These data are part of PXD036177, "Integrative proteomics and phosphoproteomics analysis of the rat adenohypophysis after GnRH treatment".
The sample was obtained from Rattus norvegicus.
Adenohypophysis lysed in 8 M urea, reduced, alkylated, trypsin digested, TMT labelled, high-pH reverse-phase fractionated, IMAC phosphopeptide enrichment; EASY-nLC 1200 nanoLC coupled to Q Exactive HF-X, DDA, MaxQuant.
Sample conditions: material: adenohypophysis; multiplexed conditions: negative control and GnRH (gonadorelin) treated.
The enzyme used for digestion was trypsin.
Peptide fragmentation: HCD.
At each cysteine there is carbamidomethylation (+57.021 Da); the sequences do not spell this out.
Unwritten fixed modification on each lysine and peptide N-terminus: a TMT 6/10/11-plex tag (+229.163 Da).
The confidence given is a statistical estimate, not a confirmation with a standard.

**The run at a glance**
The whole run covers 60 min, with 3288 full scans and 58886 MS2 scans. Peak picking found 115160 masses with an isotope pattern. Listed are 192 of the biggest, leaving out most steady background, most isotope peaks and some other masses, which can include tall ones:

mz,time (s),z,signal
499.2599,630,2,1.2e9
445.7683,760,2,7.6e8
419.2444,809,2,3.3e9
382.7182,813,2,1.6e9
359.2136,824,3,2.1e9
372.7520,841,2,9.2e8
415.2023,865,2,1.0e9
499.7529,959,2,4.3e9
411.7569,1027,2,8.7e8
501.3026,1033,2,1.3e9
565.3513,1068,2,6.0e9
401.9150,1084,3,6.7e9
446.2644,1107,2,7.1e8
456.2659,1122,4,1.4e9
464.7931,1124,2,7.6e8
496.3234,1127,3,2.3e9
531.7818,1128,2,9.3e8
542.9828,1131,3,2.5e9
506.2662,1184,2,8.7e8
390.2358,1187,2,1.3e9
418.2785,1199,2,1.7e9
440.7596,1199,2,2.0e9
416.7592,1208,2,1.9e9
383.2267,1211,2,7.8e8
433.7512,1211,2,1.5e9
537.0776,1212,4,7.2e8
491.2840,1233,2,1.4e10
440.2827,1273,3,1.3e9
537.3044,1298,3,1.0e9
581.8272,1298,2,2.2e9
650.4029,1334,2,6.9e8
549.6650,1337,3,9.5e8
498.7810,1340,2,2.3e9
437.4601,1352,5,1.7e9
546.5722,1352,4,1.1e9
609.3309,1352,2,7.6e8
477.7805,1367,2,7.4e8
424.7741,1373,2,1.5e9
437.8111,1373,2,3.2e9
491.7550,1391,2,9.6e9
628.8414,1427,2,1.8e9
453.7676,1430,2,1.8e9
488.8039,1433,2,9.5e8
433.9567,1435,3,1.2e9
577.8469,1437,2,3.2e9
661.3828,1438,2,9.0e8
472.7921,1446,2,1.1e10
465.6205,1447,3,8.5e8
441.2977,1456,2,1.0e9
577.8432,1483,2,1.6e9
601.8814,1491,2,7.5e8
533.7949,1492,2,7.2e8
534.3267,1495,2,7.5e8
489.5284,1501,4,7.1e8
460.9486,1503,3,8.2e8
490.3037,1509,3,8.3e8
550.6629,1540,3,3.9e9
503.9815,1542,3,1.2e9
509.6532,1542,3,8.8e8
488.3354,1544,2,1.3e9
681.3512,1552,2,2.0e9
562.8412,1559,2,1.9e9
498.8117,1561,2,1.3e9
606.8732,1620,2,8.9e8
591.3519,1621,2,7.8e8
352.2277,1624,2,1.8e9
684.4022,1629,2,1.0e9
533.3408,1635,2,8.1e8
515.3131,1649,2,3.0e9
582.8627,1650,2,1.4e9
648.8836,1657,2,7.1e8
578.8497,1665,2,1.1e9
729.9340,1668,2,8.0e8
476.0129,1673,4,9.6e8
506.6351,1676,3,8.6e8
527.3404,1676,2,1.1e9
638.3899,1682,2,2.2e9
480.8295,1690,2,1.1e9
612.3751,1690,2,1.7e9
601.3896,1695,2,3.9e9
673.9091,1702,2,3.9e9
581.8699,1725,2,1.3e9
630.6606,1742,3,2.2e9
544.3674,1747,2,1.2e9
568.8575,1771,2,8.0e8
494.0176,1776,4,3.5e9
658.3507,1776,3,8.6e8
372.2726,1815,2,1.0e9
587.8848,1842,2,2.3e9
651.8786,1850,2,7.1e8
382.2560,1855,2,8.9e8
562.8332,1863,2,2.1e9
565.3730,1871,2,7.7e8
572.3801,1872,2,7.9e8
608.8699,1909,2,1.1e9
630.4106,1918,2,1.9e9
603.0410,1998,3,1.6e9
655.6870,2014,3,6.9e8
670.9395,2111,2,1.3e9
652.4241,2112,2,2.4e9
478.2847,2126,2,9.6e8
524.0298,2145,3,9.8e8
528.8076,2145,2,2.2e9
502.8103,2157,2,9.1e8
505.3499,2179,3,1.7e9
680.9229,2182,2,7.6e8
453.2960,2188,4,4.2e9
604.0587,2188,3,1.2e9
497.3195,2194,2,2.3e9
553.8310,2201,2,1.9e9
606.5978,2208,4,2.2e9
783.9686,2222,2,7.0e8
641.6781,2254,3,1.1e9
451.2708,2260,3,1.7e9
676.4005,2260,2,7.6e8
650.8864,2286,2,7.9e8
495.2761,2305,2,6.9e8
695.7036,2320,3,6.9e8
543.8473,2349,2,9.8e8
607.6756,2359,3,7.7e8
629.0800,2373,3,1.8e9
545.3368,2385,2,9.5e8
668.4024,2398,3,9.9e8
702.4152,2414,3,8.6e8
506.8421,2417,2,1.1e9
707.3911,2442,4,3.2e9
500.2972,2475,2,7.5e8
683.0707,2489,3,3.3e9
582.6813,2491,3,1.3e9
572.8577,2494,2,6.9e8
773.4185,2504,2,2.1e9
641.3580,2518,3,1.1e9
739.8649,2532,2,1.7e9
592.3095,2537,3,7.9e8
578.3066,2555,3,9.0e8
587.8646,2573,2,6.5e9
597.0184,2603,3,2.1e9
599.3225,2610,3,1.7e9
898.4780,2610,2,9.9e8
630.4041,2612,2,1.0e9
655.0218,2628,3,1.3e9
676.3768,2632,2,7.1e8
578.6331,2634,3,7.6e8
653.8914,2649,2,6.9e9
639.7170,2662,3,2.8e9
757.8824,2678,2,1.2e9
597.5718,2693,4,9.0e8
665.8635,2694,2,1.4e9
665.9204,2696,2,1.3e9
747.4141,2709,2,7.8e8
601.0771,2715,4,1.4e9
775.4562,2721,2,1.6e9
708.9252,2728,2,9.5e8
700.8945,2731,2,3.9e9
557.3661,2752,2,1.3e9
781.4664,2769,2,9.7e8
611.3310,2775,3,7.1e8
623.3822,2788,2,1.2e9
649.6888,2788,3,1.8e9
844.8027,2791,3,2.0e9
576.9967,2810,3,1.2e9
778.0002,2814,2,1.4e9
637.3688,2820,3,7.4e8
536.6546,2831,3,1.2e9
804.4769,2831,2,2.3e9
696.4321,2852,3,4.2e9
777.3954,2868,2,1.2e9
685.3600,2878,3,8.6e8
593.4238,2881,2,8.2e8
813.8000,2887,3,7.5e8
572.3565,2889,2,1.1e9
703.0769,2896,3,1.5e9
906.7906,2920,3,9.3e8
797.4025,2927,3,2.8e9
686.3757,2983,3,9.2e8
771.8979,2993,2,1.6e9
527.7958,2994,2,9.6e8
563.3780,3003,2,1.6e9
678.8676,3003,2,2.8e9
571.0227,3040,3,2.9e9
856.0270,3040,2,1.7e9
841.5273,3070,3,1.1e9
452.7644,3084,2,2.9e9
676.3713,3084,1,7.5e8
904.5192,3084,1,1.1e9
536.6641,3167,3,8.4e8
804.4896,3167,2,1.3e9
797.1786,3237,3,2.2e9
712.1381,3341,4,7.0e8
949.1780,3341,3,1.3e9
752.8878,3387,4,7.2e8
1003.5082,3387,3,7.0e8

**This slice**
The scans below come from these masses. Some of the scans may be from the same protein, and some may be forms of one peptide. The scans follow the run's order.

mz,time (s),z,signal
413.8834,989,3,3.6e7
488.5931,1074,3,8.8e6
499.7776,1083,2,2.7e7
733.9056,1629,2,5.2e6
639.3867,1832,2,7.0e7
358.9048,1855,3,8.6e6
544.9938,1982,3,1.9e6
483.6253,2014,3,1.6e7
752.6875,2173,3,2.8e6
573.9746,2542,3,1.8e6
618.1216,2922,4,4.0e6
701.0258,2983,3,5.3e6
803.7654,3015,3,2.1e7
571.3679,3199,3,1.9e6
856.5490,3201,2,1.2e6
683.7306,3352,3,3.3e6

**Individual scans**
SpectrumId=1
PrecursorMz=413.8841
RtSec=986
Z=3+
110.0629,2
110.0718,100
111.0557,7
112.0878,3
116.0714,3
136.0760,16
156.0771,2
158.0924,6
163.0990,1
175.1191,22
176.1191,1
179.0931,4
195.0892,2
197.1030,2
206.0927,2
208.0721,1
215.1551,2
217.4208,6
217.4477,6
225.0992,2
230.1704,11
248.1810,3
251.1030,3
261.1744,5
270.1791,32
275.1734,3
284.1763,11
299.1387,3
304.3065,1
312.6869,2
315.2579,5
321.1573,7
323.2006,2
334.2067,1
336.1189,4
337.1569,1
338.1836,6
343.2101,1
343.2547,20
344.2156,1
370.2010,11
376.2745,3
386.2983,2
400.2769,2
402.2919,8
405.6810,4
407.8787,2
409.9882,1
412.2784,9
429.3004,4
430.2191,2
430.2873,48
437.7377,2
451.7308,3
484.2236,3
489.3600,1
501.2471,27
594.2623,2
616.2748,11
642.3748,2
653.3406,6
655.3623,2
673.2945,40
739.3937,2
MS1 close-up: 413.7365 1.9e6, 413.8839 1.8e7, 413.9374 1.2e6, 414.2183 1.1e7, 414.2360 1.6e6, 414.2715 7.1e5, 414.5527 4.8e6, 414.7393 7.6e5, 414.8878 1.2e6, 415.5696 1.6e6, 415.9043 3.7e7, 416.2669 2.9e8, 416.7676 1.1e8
Assigned peaks: 175.1191 -> y_1 | 338.1836 -> y_2 | 501.2471 -> y_3 | 616.2748 -> y_4 | 673.2945 -> y_5 | 405.6810 -> y_6++ | 343.2547 -> b_1 | 430.2873 -> b_2 | 284.1763 -> b_3++ | 312.6869 -> b_4++ | 739.3937 -> b_5 | 370.2010 -> b_5++ | 451.7308 -> b_6++ | 158.0924 -> y_1-NH3 | 321.1573 -> y_2-NH3 | 484.2236 -> y_3-NH3 | 412.2784 -> b_2-H2O | 275.1734 -> b_3-H2O++ | 315.2579 -> a_1 | 402.2919 -> a_2 | 407.8787 -> p-H2O+++ | 195.0892 -> HG internal | 197.1030 -> SH-CO internal | 225.0992 -> SH internal | 336.1189 -> GDY internal | 110.0718 -> immonium H | 112.0878 -> immonium R-NH3 | 136.0760 -> immonium Y | 230.1704 -> cleaved tag
Plausible peptides: {"LSHGDYYR": 0.99}
Source protein: ARFGEF family member 3 (Arfgef3, A0A8I5ZMK5)

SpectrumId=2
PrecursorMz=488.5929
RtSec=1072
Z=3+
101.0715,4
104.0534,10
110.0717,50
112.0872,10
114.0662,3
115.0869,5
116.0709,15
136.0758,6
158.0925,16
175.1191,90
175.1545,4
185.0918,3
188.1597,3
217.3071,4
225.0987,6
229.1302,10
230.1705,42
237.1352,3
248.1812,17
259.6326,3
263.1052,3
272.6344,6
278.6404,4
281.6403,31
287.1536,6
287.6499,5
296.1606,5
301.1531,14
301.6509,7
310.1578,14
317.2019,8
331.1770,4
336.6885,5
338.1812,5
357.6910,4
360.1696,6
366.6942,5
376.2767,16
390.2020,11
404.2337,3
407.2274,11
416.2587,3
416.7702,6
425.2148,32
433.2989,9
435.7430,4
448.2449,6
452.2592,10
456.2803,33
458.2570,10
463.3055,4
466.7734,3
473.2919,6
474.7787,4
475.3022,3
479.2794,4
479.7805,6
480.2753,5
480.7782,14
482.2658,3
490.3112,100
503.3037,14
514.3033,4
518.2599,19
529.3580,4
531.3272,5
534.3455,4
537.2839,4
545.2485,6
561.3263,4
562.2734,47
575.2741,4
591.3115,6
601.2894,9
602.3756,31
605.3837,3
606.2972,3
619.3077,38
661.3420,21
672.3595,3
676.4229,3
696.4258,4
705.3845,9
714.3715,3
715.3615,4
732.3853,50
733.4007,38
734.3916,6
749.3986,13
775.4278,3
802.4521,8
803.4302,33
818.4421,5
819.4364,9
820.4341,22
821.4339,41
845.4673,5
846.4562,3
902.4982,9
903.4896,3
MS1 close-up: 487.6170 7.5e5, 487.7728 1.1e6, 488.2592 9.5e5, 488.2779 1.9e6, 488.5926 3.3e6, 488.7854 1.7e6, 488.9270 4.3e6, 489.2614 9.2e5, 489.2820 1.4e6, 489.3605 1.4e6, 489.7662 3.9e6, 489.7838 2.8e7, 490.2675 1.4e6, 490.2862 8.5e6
Assigned peaks: 175.1191 -> y_1 | 338.1812 -> y_2 | 425.2148 -> y_3 | 562.2734 -> y_4 | 281.6403 -> y_4++ | 661.3420 -> y_5 | 331.1770 -> y_5++ | 366.6942 -> y_6++ | 845.4673 -> y_7 | 390.2020 -> b_1 | 518.2599 -> b_2 | 619.3077 -> b_3 | 732.3853 -> b_4 | 803.4302 -> b_5 | 902.4982 -> b_6 | 158.0925 -> y_1-NH3 | 545.2485 -> y_4-NH3 | 272.6344 -> y_4-H2O++ | 357.6910 -> y_6-H2O++ | 715.3615 -> b_4-NH3 | 591.3115 -> a_3 | 225.0987 -> HS internal | 237.1352 -> VH internal | 101.0715 -> immonium Q | 110.0717 -> immonium H | 112.0872 -> immonium R-NH3 | 136.0758 -> immonium Y | 230.1705 -> cleaved tag
Plausible peptides: {"CQTLAVHSYR": 0.99}
Source protein: Coagulation factor XII (F12, D3ZTE0)

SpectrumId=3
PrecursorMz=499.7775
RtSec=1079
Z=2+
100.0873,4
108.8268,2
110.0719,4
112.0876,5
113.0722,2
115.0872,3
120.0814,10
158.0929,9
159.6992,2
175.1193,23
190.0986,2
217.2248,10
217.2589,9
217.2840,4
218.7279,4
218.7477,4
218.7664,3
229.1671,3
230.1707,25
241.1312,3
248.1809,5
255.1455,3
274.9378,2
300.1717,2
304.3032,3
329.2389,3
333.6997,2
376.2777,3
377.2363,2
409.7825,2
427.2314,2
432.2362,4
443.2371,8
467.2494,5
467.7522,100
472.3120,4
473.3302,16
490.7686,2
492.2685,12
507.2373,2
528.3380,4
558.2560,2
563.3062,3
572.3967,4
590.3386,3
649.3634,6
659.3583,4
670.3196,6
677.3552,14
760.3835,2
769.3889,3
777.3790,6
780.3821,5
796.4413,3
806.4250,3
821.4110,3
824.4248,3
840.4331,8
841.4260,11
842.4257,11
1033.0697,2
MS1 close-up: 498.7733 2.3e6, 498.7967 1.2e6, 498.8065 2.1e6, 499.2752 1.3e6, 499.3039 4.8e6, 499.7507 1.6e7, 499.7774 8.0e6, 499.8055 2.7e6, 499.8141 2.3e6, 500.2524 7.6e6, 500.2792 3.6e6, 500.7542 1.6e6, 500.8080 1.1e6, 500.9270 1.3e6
Assigned peaks: 175.1193 -> y_1 | 670.3196 -> y_6 | 329.2389 -> b_1 | 590.3386 -> b_4 | 677.3552 -> b_5 | 824.4248 -> b_6 | 158.0929 -> y_1-NH3 | 659.3583 -> b_5-H2O | 806.4250 -> b_6-H2O | 796.4413 -> a_6 | 490.7686 -> p-H2O++ | 112.0876 -> immonium R-NH3 | 120.0814 -> immonium F | 230.1707 -> cleaved tag
Plausible peptides: {"VSSSSFR": 0.50}
Source protein: Bifunctional coenzyme A synthase (Coasy, Q5XIA5), if the peptide is right

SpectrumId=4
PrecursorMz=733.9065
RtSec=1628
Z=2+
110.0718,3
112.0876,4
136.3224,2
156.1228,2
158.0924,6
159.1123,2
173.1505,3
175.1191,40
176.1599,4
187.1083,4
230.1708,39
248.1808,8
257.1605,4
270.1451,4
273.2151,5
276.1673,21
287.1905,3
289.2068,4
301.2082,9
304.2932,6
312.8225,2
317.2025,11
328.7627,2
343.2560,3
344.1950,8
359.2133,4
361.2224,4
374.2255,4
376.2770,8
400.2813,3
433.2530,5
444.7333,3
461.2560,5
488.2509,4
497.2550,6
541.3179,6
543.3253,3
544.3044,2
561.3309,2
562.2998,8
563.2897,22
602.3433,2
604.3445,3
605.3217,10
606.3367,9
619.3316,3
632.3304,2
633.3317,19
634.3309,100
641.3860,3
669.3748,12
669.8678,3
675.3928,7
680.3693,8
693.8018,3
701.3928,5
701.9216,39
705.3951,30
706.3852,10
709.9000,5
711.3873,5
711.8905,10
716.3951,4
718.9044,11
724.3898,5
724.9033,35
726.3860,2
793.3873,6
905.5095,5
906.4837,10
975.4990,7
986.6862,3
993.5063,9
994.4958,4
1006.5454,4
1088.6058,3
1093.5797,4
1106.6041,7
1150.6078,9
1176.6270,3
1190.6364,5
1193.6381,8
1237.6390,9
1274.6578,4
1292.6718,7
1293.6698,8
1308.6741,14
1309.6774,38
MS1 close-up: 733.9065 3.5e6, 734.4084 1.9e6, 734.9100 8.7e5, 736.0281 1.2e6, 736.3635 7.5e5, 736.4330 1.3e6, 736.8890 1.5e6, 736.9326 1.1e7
Assigned peaks: 175.1191 -> y_1 | 361.2224 -> y_3 | 561.3309 -> y_5 | 905.5095 -> y_9 | 1006.5454 -> y_10 | 1093.5797 -> y_11 | 1150.6078 -> y_12 | 317.2025 -> b_1 | 374.2255 -> b_2 | 461.2560 -> b_3 | 562.2998 -> b_4 | 619.3316 -> b_5 | 793.3873 -> b_7 | 906.4837 -> b_8 | 993.5063 -> b_9 | 1106.6041 -> b_10 | 1193.6381 -> b_11 | 1292.6718 -> b_12 | 158.0924 -> y_1-NH3 | 257.1605 -> y_2-NH3 | 344.1950 -> y_3-NH3 | 543.3253 -> y_5-H2O | 544.3044 -> y_5-NH3 | 975.4990 -> b_9-H2O | 1274.6578 -> b_12-H2O | 289.2068 -> a_1 | 433.2530 -> a_3 | 724.9033 -> p-H2O++ | 112.0876 -> immonium R-NH3 | 230.1708 -> cleaved tag | 1293.6698 -> b_12 13C
Plausible peptides: {"SGSTGSSLSISVR": 0.99}
Source protein: ARFGEF family member 3 (Arfgef3, A0A8I5ZMK5)

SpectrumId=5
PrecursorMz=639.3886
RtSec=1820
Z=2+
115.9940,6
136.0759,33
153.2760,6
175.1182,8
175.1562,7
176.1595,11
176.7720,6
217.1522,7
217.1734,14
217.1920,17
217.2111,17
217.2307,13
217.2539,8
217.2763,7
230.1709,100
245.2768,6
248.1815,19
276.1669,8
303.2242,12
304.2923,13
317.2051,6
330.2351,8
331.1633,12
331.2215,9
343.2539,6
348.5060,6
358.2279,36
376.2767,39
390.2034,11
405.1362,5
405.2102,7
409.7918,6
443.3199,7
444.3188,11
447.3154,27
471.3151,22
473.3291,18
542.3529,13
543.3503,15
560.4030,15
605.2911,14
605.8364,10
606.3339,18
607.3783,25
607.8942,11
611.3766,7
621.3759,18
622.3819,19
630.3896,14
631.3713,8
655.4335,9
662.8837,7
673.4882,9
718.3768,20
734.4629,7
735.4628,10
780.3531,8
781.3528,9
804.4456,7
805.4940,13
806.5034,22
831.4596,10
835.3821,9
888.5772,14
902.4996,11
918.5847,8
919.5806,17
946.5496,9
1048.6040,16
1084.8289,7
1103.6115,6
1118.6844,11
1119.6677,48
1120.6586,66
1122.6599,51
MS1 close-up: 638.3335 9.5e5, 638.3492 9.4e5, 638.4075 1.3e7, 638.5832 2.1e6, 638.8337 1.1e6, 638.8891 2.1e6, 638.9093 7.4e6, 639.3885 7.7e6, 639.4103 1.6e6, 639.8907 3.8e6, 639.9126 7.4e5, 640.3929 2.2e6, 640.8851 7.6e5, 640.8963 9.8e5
Assigned peaks: 376.2767 -> y_1 | 447.3154 -> y_2 | 560.4030 -> y_3 | 673.4882 -> y_4 | 888.5772 -> y_6 | 390.2034 -> b_1 | 605.2911 -> b_3 | 718.3768 -> b_4 | 831.4596 -> b_5 | 902.4996 -> b_6 | 630.3896 -> p-H2O++ | 230.1709 -> cleaved tag
Plausible peptides: {"CQSILAK": 0.55, "CSQLLAK": 0.05}
More than one sequence is compatible with the scan.

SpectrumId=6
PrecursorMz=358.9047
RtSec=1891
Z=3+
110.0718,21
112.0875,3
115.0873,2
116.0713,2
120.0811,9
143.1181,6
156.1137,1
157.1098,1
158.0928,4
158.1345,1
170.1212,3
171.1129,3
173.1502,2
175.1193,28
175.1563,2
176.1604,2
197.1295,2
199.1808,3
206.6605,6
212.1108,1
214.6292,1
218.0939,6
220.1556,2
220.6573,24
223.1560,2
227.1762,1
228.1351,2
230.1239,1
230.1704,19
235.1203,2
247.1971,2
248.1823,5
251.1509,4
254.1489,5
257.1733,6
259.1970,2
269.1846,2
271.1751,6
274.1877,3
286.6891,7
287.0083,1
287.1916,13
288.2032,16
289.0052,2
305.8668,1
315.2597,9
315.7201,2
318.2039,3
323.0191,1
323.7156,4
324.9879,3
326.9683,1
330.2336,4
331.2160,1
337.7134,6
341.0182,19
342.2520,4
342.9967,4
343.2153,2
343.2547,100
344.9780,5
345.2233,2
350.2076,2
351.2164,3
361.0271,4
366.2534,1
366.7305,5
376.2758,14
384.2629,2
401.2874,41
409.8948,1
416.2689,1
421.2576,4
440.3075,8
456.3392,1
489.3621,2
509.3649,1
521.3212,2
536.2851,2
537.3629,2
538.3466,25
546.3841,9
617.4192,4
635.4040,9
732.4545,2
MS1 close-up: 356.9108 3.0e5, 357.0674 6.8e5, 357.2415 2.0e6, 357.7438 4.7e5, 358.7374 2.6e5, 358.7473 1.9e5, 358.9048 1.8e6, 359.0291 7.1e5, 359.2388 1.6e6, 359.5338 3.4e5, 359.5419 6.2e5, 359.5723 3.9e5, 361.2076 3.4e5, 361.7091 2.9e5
Assigned peaks: 175.1193 -> y_1 | 288.2032 -> y_2 | 401.2874 -> y_3 | 538.3466 -> y_4 | 635.4040 -> y_5 | 318.2039 -> y_5++ | 732.4545 -> y_6 | 366.7305 -> y_6++ | 343.2547 -> b_1 | 440.3075 -> b_2 | 537.3629 -> b_3 | 337.7134 -> b_4++ | 157.1098 -> y_1-H2O | 158.0928 -> y_1-NH3 | 271.1751 -> y_2-NH3 | 384.2629 -> y_3-NH3 | 521.3212 -> y_4-NH3 | 315.2597 -> a_1 | 509.3649 -> a_3 | 199.1808 -> LL-CO internal | 223.1560 -> HL-CO internal | 227.1762 -> LL internal | 235.1203 -> PH internal | 251.1509 -> HL internal | 110.0718 -> immonium H | 112.0875 -> immonium R-NH3 | 230.1704 -> cleaved tag
Plausible peptides: {"IPPHLLR": 0.90, "LPPHIIR": 0.10}
Mass alone cannot separate the I and L versions.
Source protein: ARFGEF family member 3 (Arfgef3, A0A8I5ZMK5)

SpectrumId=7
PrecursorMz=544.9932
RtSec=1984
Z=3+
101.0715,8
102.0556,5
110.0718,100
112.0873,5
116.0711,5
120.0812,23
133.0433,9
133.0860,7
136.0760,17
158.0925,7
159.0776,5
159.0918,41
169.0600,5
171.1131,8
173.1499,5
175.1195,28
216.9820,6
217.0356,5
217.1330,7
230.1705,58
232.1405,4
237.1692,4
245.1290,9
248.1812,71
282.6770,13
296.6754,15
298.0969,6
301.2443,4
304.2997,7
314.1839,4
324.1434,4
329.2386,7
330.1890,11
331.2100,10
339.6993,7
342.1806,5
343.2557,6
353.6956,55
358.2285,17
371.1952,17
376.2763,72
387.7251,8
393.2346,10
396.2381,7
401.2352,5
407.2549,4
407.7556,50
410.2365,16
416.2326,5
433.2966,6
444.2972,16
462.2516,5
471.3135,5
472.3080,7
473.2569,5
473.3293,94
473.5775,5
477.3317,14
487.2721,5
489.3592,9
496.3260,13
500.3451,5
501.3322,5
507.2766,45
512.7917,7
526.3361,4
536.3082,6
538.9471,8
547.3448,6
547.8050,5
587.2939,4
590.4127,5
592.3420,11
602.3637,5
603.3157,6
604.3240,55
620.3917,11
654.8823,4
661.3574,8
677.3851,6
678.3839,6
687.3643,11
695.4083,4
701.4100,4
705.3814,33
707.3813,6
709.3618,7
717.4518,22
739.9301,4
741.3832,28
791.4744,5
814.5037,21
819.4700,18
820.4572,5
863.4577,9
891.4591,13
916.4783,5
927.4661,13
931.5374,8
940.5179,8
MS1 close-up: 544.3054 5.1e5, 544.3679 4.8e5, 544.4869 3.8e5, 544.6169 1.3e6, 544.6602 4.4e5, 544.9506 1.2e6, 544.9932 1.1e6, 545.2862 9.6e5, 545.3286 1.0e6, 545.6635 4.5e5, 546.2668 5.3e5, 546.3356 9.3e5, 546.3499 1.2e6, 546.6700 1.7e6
Assigned peaks: 376.2763 -> y_1 | 473.3293 -> y_2 | 237.1692 -> y_2++ | 620.3917 -> y_3 | 717.4518 -> y_4 | 814.5037 -> y_5 | 407.7556 -> y_5++ | 358.2285 -> b_1 | 592.3420 -> b_3 | 296.6754 -> b_3++ | 353.6956 -> b_4++ | 819.4700 -> b_5 | 410.2365 -> b_5++ | 401.2352 -> b_5-H2O++ | 791.4744 -> a_5 | 342.1806 -> PPF internal | 101.0715 -> immonium Q | 110.0718 -> immonium H | 120.0812 -> immonium F | 230.1705 -> cleaved tag
Plausible peptides: {"QPHNLPPFPK": 0.99}
Source protein: ARFGEF family member 3 (Arfgef3, A0A8I5ZMK5)

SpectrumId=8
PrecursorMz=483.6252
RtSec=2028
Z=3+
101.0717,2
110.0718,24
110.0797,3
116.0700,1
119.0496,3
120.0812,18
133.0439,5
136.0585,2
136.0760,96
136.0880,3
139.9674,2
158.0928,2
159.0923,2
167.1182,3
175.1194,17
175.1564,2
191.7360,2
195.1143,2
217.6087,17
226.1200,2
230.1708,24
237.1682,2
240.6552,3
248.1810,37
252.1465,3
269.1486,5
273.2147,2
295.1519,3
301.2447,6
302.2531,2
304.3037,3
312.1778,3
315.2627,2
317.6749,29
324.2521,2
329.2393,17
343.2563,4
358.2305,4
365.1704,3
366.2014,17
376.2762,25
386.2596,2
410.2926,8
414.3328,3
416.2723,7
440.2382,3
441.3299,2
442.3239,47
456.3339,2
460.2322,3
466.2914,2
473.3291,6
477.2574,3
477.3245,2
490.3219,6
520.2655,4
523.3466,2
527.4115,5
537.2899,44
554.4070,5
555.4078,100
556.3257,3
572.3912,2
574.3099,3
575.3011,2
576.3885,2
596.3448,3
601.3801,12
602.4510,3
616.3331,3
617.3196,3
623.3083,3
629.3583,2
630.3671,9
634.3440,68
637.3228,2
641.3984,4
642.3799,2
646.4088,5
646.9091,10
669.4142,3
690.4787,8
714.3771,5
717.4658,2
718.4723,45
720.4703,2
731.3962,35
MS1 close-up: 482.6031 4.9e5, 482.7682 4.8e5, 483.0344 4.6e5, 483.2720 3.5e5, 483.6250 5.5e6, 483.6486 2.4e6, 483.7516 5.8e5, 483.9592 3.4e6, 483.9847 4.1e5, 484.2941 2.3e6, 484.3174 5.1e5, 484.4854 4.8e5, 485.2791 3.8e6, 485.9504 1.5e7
Assigned peaks: 175.1194 -> y_1 | 312.1778 -> y_2 | 440.2382 -> y_3 | 537.2899 -> y_4 | 269.1486 -> y_4++ | 634.3440 -> y_5 | 317.6749 -> y_5++ | 731.3962 -> y_6 | 366.2014 -> y_6++ | 329.2393 -> b_1 | 442.3239 -> b_2 | 555.4078 -> b_3 | 718.4723 -> b_4 | 158.0928 -> y_1-NH3 | 295.1519 -> y_2-NH3 | 520.2655 -> y_4-NH3 | 617.3196 -> y_5-NH3 | 629.3583 -> b_9-NH3++ | 301.2447 -> a_1 | 414.3328 -> a_2 | 527.4115 -> a_3 | 690.4787 -> a_4 | 167.1182 -> PP-CO internal | 195.1143 -> PP internal | 226.1200 -> PQ internal | 460.2322 -> PPQH internal | 101.0717 -> immonium Q | 110.0718 -> immonium H | 136.0760 -> immonium Y | 230.1708 -> cleaved tag
Plausible peptides: {"VLLYPPPQHR": 0.99}
Source protein: ARFGEF family member 3 (Arfgef3, A0A8I5ZMK5)

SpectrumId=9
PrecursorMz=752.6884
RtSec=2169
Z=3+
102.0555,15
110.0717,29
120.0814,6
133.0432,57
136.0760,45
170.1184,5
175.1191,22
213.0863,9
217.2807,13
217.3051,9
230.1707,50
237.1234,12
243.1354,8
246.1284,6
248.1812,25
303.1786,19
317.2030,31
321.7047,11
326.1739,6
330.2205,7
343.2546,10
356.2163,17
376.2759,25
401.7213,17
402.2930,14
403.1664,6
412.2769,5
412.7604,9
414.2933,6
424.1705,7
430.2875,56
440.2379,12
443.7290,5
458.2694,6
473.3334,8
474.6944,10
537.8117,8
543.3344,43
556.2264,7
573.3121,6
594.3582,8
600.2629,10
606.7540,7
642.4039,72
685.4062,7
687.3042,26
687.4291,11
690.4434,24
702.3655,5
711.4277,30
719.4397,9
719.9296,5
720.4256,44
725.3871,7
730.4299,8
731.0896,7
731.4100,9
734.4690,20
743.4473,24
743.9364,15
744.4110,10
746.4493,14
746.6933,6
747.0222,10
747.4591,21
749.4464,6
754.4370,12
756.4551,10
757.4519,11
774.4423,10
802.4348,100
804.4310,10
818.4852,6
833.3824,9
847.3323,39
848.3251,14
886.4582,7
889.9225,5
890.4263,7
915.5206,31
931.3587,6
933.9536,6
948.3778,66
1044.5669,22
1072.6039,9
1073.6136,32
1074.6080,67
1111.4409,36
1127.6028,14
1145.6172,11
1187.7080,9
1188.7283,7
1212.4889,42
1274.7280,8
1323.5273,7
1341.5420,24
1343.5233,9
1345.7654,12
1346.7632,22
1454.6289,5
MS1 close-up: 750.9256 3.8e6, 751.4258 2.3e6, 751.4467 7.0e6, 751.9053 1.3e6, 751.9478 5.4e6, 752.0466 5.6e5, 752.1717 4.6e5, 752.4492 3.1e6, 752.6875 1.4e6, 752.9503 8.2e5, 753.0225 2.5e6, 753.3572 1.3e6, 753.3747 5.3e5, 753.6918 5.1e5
Assigned peaks: 175.1191 -> y_1 | 303.1786 -> y_2 | 440.2379 -> y_3 | 600.2629 -> y_4 | 687.3042 -> y_5 | 847.3323 -> y_6 | 424.1705 -> y_6++ | 948.3778 -> y_7 | 474.6944 -> y_7++ | 1111.4409 -> y_8 | 556.2264 -> y_8++ | 1212.4889 -> y_9 | 606.7540 -> y_9++ | 1341.5420 -> y_10 | 1454.6289 -> y_11 | 343.2546 -> b_1 | 414.2933 -> b_2 | 543.3344 -> b_3 | 642.4039 -> b_4 | 802.4348 -> b_5 | 915.5206 -> b_6 | 1044.5669 -> b_7 | 1145.6172 -> b_8 | 931.3587 -> y_7-NH3 | 1323.5273 -> y_10-H2O | 1127.6028 -> b_8-H2O | 774.4423 -> a_5 | 746.6933 -> p-H2O+++ | 747.0222 -> p-NH3+++ | 243.1354 -> IE internal | 403.1664 -> CIE internal | 102.0555 -> immonium E | 110.0717 -> immonium H | 133.0432 -> immonium C(cam) | 136.0760 -> immonium Y | 230.1707 -> cleaved tag
Plausible peptides: {"IAEVCIETYTCSCHQR": 0.99}
Source protein: ARFGEF family member 3 (Arfgef3, A0A8I5ZMK5)

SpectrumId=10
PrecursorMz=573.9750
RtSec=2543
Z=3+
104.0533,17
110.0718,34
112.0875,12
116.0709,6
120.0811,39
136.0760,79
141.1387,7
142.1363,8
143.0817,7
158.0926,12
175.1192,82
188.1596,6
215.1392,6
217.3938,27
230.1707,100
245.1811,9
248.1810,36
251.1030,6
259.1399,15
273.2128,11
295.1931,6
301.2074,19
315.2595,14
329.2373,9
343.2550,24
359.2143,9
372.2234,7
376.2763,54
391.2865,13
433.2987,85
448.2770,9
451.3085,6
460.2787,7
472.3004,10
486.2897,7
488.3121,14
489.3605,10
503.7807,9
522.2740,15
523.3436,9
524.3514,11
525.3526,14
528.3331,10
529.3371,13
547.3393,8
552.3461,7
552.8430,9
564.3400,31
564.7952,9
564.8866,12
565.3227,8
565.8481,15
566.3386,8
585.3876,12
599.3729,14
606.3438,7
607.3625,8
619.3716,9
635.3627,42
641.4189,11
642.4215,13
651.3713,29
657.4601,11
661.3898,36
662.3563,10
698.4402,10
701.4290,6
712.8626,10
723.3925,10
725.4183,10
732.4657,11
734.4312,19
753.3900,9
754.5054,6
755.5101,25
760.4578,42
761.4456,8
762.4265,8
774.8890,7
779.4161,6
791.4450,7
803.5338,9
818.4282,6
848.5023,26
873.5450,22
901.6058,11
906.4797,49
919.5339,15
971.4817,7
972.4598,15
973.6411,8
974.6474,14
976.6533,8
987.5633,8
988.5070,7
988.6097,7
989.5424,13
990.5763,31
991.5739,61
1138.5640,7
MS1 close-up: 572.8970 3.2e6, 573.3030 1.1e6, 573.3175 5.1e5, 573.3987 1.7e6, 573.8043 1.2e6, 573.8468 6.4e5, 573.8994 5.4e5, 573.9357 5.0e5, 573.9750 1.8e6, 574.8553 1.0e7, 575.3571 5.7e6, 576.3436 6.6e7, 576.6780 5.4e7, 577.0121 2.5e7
Assigned peaks: 376.2763 -> y_1 | 433.2987 -> y_2 | 564.3400 -> y_3 | 651.3713 -> y_4 | 359.2143 -> b_1 | 522.2740 -> b_2 | 635.3627 -> b_3 | 734.4312 -> b_4 | 791.4450 -> b_5 | 906.4797 -> b_6 | 1138.5640 -> b_8-H2O | 607.3625 -> a_3 | 104.0533 -> immonium M | 136.0760 -> immonium Y | 230.1707 -> cleaved tag
Plausible peptides: {"EYLVGDYSMGK": 0.99}
Source protein: ARFGEF family member 3 (Arfgef3, A0A8I5ZMK5)

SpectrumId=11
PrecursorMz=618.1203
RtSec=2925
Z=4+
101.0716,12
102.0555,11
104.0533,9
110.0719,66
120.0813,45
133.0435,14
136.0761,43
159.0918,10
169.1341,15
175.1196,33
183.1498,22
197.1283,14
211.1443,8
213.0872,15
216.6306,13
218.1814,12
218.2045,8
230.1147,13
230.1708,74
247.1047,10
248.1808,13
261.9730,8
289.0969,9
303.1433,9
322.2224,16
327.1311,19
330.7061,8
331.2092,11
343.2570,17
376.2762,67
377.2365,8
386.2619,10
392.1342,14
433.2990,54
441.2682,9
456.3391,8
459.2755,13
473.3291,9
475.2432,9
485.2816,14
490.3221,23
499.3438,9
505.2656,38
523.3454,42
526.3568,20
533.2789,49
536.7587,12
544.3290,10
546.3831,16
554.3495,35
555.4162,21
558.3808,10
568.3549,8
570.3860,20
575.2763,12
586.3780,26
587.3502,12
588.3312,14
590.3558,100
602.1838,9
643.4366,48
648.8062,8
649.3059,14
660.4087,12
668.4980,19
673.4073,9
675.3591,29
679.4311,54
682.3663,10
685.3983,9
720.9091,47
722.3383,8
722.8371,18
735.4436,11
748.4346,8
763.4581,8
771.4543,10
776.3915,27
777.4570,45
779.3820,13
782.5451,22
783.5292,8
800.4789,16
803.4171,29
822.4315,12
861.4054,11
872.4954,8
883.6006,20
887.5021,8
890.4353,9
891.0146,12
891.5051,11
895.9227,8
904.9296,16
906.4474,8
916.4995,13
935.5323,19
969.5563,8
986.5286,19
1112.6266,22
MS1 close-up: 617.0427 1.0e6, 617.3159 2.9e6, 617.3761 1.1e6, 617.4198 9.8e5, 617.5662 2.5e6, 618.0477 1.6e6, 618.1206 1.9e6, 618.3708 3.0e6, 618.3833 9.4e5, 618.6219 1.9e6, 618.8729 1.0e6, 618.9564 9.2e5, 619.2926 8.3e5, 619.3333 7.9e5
Assigned peaks: 175.1196 -> y_1 | 475.2432 -> y_3 | 588.3312 -> y_4 | 675.3591 -> y_5 | 803.4171 -> y_6 | 916.4995 -> y_7 | 1112.6266 -> y_9 | 735.4436 -> y_10++ | 343.2570 -> b_1 | 499.3438 -> b_3 | 586.3780 -> b_4 | 800.4789 -> b_6 | 887.5021 -> b_7 | 679.4311 -> b_9++ | 558.3808 -> a_4 | 673.4073 -> DSLK internal | 101.0716 -> immonium Q | 110.0719 -> immonium H | 136.0761 -> immonium Y | 230.1708 -> cleaved tag
Plausible peptides: {"LVGSVDSLKPVLQSLYHR": 0.99}
Source protein: ARFGEF family member 3 (Arfgef3, A0A8I5ZMK5)

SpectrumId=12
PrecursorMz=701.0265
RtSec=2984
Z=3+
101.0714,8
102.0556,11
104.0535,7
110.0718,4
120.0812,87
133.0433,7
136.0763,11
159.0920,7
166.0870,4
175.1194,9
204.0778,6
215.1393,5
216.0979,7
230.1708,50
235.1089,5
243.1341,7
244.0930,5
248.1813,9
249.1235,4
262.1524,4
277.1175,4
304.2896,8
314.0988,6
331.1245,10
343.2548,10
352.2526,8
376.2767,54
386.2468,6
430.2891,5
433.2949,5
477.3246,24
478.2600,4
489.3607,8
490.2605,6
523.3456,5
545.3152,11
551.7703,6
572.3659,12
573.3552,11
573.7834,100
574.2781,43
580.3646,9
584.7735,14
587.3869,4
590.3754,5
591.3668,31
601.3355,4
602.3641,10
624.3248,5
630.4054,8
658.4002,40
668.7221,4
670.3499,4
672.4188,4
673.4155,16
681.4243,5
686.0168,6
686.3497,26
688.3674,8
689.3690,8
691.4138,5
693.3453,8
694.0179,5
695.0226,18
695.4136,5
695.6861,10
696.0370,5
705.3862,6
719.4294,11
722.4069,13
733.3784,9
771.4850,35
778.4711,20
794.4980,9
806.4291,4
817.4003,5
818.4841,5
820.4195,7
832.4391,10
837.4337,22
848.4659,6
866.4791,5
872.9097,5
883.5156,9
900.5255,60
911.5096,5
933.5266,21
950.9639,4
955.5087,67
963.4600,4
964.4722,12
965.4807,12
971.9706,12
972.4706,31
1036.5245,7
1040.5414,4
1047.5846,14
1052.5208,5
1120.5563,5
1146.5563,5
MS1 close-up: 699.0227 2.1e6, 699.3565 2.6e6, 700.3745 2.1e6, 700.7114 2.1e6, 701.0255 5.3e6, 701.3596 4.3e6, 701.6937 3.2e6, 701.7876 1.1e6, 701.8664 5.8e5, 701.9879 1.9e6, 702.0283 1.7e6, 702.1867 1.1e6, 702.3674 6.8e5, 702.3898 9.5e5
Assigned peaks: 175.1194 -> y_1 | 262.1524 -> y_2 | 601.3355 -> y_5 | 688.3674 -> y_6 | 817.4003 -> y_7 | 964.4722 -> y_8 | 1120.5563 -> y_10 | 733.3784 -> b_4 | 832.4391 -> b_5 | 1036.5245 -> b_7 | 670.3499 -> y_6-H2O | 551.7703 -> y_10-H2O++ | 101.0714 -> immonium Q | 102.0556 -> immonium E | 104.0535 -> immonium M | 120.0812 -> immonium F | 230.1708 -> cleaved tag | 689.3690 -> y_6 13C | 965.4807 -> y_8 13C
Plausible peptides: {"M[Oxidation]IDQVFGVFESPELSR as its M+2 isotope": 0.55}
Source protein: Centrosomal protein 170B (Cep170b, D4A1G8), if the peptide is right

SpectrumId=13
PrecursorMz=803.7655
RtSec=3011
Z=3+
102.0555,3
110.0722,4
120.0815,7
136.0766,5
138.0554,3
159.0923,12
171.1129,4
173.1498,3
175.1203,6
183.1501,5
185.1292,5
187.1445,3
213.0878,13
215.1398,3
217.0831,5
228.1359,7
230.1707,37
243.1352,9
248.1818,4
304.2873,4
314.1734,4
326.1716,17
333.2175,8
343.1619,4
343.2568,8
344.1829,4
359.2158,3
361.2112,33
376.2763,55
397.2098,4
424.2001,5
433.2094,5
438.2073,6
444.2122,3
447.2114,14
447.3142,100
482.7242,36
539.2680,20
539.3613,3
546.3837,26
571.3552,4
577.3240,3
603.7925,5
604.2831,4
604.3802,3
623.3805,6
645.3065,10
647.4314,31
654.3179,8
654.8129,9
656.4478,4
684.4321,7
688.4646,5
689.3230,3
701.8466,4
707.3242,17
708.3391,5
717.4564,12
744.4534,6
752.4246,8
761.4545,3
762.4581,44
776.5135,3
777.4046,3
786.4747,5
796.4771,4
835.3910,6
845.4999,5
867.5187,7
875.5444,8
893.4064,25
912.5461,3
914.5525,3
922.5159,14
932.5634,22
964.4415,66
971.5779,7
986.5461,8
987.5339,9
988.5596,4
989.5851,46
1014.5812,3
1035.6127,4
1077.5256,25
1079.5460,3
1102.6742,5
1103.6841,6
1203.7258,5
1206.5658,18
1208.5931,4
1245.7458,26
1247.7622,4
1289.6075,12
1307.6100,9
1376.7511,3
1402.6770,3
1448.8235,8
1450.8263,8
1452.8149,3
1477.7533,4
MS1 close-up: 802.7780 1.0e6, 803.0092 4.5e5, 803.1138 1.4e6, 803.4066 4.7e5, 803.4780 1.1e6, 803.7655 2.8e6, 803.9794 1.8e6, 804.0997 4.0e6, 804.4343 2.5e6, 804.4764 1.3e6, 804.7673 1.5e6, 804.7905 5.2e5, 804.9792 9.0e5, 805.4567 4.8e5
Assigned peaks: 376.2763 -> y_1 | 447.3142 -> y_2 | 546.3837 -> y_3 | 647.4314 -> y_4 | 762.4581 -> y_5 | 875.5444 -> y_6 | 932.5634 -> y_7 | 989.5851 -> y_8 | 1102.6742 -> y_9 | 1203.7258 -> y_10 | 359.2158 -> b_1 | 707.3242 -> b_4 | 893.4064 -> b_5 | 964.4415 -> b_6 | 1077.5256 -> b_7 | 1206.5658 -> b_8 | 1307.6100 -> b_9 | 744.4534 -> y_5-H2O | 914.5525 -> y_7-H2O | 971.5779 -> y_8-H2O | 1289.6075 -> b_9-H2O | 171.1129 -> LG internal | 185.1292 -> AL internal | 187.1445 -> TL-CO internal | 215.1398 -> TL internal | 217.0831 -> DT internal | 228.1359 -> LGG internal | 243.1352 -> LE internal | 314.1734 -> ALE internal | 326.1716 -> LET-H2O internal | 343.1619 -> GGLD internal | 344.1829 -> LET internal | 102.0555 -> immonium E | 159.0923 -> immonium W | 230.1707 -> cleaved tag | 1103.6841 -> y_9 13C
Plausible peptides: {"ESCTWALETLGGLDTVAK": 0.99}
Source protein: ARFGEF family member 3 (Arfgef3, A0A8I5ZMK5)

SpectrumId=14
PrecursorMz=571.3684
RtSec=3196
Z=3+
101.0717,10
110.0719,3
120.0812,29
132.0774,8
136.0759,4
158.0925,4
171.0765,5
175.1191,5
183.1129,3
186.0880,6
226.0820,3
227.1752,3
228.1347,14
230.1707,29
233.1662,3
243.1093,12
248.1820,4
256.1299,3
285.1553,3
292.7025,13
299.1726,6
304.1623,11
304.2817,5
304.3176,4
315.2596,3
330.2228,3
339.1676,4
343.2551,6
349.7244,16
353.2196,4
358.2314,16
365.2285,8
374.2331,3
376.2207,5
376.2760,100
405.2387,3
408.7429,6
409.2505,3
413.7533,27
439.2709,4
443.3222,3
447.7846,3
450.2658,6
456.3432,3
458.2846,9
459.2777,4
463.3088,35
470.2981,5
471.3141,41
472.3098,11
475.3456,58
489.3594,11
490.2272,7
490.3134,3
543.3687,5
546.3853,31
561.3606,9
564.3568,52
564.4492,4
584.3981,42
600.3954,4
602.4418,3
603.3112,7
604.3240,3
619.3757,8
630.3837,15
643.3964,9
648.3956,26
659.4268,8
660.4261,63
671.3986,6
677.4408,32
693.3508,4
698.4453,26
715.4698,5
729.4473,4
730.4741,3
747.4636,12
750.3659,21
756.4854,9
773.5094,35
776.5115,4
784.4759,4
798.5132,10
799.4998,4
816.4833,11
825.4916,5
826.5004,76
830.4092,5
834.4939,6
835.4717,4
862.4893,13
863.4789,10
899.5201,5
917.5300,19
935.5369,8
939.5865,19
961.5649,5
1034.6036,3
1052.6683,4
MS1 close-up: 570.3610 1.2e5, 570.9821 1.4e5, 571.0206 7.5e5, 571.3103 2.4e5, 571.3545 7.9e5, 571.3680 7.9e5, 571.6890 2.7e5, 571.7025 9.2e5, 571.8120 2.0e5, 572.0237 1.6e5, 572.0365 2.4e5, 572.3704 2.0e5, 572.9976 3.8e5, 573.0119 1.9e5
Assigned peaks: 376.2760 -> y_1 | 475.3456 -> y_2 | 546.3853 -> y_3 | 660.4261 -> y_4 | 773.5094 -> y_5 | 358.2314 -> b_1 | 471.3141 -> b_2 | 584.3981 -> b_3 | 698.4453 -> b_4 | 826.5004 -> b_5 | 939.5865 -> b_6 | 1052.6683 -> b_7 | 643.3964 -> y_4-NH3 | 756.4854 -> y_5-NH3 | 443.3222 -> a_2 | 158.0925 -> NA-CO internal | 186.0880 -> NA internal | 227.1752 -> LL internal | 228.1347 -> LN internal | 243.1093 -> NQ internal | 285.1553 -> NAV internal | 299.1726 -> LNA internal | 101.0717 -> immonium Q | 230.1707 -> cleaved tag
Plausible peptides: {"QLLNQILNAVK": 0.99}
Source protein: ARFGEF family member 3 (Arfgef3, A0A8I5ZMK5)
Looks chimeric with: FLASVSTVLTSK, 3+, precursor 571.02. Ions: 463.3088 -> y_2 | 561.3606 -> b_3 | 564.3568 -> y_3 | 648.3956 -> b_4 | 677.4408 -> y_4 | 747.4636 -> b_5 | 776.5115 -> y_5 | 834.4939 -> b_6 | 935.5369 -> b_7

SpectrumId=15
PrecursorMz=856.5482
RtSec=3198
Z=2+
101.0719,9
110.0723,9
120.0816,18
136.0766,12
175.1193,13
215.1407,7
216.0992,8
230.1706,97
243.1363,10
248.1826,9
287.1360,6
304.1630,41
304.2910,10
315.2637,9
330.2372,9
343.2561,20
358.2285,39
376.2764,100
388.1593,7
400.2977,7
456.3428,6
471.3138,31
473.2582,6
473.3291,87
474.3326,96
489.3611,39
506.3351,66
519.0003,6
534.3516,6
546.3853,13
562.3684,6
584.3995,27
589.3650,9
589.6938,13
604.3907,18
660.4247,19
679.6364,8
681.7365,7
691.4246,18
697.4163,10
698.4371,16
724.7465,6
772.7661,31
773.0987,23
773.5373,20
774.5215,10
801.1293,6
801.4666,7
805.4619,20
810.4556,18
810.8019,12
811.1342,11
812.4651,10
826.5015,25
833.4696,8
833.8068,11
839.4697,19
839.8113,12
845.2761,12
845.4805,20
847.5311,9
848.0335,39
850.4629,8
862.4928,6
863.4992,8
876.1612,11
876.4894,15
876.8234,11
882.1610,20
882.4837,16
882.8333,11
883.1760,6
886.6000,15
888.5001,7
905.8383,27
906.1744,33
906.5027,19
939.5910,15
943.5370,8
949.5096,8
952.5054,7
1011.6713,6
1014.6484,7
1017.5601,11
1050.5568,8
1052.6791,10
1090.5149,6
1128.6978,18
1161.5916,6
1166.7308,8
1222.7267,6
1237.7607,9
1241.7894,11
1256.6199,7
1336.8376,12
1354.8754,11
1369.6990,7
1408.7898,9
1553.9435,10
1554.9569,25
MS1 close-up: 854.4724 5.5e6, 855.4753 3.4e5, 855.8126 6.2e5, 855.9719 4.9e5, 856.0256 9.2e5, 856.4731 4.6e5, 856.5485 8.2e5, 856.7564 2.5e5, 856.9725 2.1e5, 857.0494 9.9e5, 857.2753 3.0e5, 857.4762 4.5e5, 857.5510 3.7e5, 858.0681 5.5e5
Same neutral mass as scan 14, in a different charge state and at about the same time. Shared peaks include scan 14's b_3, b_4, b_5, b_6, b_7, y_1, y_3 and y_4.
Assigned peaks: 376.2764 -> y_1 | 546.3853 -> y_3 | 660.4247 -> y_4 | 886.6000 -> y_6 | 1014.6484 -> y_7 | 1128.6978 -> y_8 | 1241.7894 -> y_9 | 1354.8754 -> y_10 | 358.2285 -> b_1 | 471.3138 -> b_2 | 584.3995 -> b_3 | 698.4371 -> b_4 | 826.5015 -> b_5 | 939.5910 -> b_6 | 1052.6791 -> b_7 | 1166.7308 -> b_8 | 1237.7607 -> b_9 | 1336.8376 -> b_10 | 330.2372 -> a_1 | 847.5311 -> p-H2O++ | 848.0335 -> p-NH3++ | 101.0719 -> immonium Q | 230.1706 -> cleaved tag
Plausible peptides: {"QLLNQILNAVK": 0.99}
Source protein: ARFGEF family member 3 (Arfgef3, A0A8I5ZMK5)

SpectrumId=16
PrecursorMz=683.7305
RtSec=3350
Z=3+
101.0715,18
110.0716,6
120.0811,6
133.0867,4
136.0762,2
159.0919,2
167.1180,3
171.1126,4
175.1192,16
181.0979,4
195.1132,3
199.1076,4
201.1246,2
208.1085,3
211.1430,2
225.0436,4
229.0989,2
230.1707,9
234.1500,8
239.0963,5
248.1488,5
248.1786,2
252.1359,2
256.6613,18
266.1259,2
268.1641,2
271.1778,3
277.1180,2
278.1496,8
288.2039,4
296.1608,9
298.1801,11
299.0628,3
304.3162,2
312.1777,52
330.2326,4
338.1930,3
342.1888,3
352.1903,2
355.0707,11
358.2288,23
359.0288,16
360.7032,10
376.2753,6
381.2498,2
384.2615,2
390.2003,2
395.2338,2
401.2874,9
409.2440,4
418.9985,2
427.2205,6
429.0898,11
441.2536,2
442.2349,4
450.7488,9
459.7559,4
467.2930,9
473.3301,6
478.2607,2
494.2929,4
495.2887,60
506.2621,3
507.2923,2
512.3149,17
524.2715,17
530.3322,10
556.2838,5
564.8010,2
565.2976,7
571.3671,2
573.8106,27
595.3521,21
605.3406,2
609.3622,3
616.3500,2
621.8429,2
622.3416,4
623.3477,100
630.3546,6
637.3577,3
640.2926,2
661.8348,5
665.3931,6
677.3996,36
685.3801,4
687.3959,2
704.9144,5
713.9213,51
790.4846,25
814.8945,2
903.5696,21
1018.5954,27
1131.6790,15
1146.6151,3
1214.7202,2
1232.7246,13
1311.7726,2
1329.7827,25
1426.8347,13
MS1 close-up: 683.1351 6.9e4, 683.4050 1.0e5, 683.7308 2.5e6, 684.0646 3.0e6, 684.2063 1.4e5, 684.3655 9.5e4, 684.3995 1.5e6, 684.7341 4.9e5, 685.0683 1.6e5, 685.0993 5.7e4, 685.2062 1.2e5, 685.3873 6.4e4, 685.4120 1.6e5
Assigned peaks: 175.1192 -> y_1 | 288.2039 -> y_2 | 401.2874 -> y_3 | 530.3322 -> y_4 | 677.3996 -> y_5 | 790.4846 -> y_6 | 903.5696 -> y_7 | 1018.5954 -> y_8 | 1131.6790 -> y_9 | 1232.7246 -> y_10 | 1329.7827 -> y_11 | 665.3931 -> y_11++ | 1426.8347 -> y_12 | 713.9213 -> y_12++ | 358.2288 -> b_1 | 495.2887 -> b_2 | 248.1488 -> b_2++ | 623.3477 -> b_3 | 312.1777 -> b_3++ | 360.7032 -> b_4++ | 459.7559 -> b_6++ | 1146.6151 -> b_8 | 573.8106 -> b_8++ | 630.3546 -> b_9++ | 271.1778 -> y_2-NH3 | 384.2615 -> y_3-NH3 | 256.6613 -> y_4-H2O++ | 1214.7202 -> y_10-H2O | 1311.7726 -> y_11-H2O | 704.9144 -> y_12-H2O++ | 478.2607 -> b_2-NH3 | 605.3406 -> b_3-H2O | 352.1903 -> b_4-NH3++ | 450.7488 -> b_6-H2O++ | 507.2923 -> b_7-H2O++ | 564.8010 -> b_8-H2O++ | 565.2976 -> b_8-NH3++ | 621.8429 -> b_9-NH3++ | 330.2326 -> a_1 | 467.2930 -> a_2 | 595.3521 -> a_3 | 167.1180 -> PP-CO internal | 171.1126 -> PT-CO internal | 181.0979 -> PT-H2O internal | 195.1132 -> PP internal | 199.1076 -> PT internal | 266.1259 -> HQ internal | 277.1180 -> FE internal | 278.1496 -> PPT-H2O internal | 296.1608 -> PPT internal | 390.2003 -> LFE internal | 409.2440 -> PPTL internal | 427.2205 -> PTLD internal | 524.2715 -> PPTLD internal | 637.3577 -> PPTLDL internal | 101.0715 -> immonium Q | 110.0716 -> immonium H | 120.0811 -> immonium F | 230.1707 -> cleaved tag
Plausible peptides: {"QHQPPTLDLLFELLR": 0.99}
Source protein: ARFGEF family member 3 (Arfgef3, A0A8I5ZMK5)

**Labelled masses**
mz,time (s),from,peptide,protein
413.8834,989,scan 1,LSHGDYYR,Arfgef3
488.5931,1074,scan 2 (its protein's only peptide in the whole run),CQTLAVHSYR,F12 (rests on one peptide)
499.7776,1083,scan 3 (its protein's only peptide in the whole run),VSSSSFR (only a guess),"Coasy, if the peptide is right (rests on one peptide)"
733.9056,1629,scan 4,SGSTGSSLSISVR,Arfgef3
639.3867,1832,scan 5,CQSILAK (uncertain),-
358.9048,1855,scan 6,IPPHLLR,Arfgef3
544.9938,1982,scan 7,QPHNLPPFPK,Arfgef3
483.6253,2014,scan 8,VLLYPPPQHR,Arfgef3
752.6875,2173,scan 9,IAEVCIETYTCSCHQR,Arfgef3
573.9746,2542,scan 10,EYLVGDYSMGK,Arfgef3
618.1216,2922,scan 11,LVGSVDSLKPVLQSLYHR,Arfgef3
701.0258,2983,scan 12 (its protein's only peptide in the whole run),M[Oxidation]IDQVFGVFESPELSR as its M+2 isotope (uncertain),"Cep170b, if the peptide is right (rests on one peptide)"
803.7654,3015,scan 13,ESCTWALETLGGLDTVAK,Arfgef3
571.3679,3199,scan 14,QLLNQILNAVK,Arfgef3
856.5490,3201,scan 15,QLLNQILNAVK,Arfgef3
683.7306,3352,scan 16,QHQPPTLDLLFELLR,Arfgef3

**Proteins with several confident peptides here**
- Scans 1, 4, 6, 7, 8, 9, 10, 11, 13, 14, 15 and 16: 11 peptides of ARFGEF family member 3 (Arfgef3, A0A8I5ZMK5). These scans cover residues 22-46, 92-102, 138-153, 332-359, 744-751, 1312-1322, 1467-1481, 2028-2037 and 2089-2101 of its 2171 residues.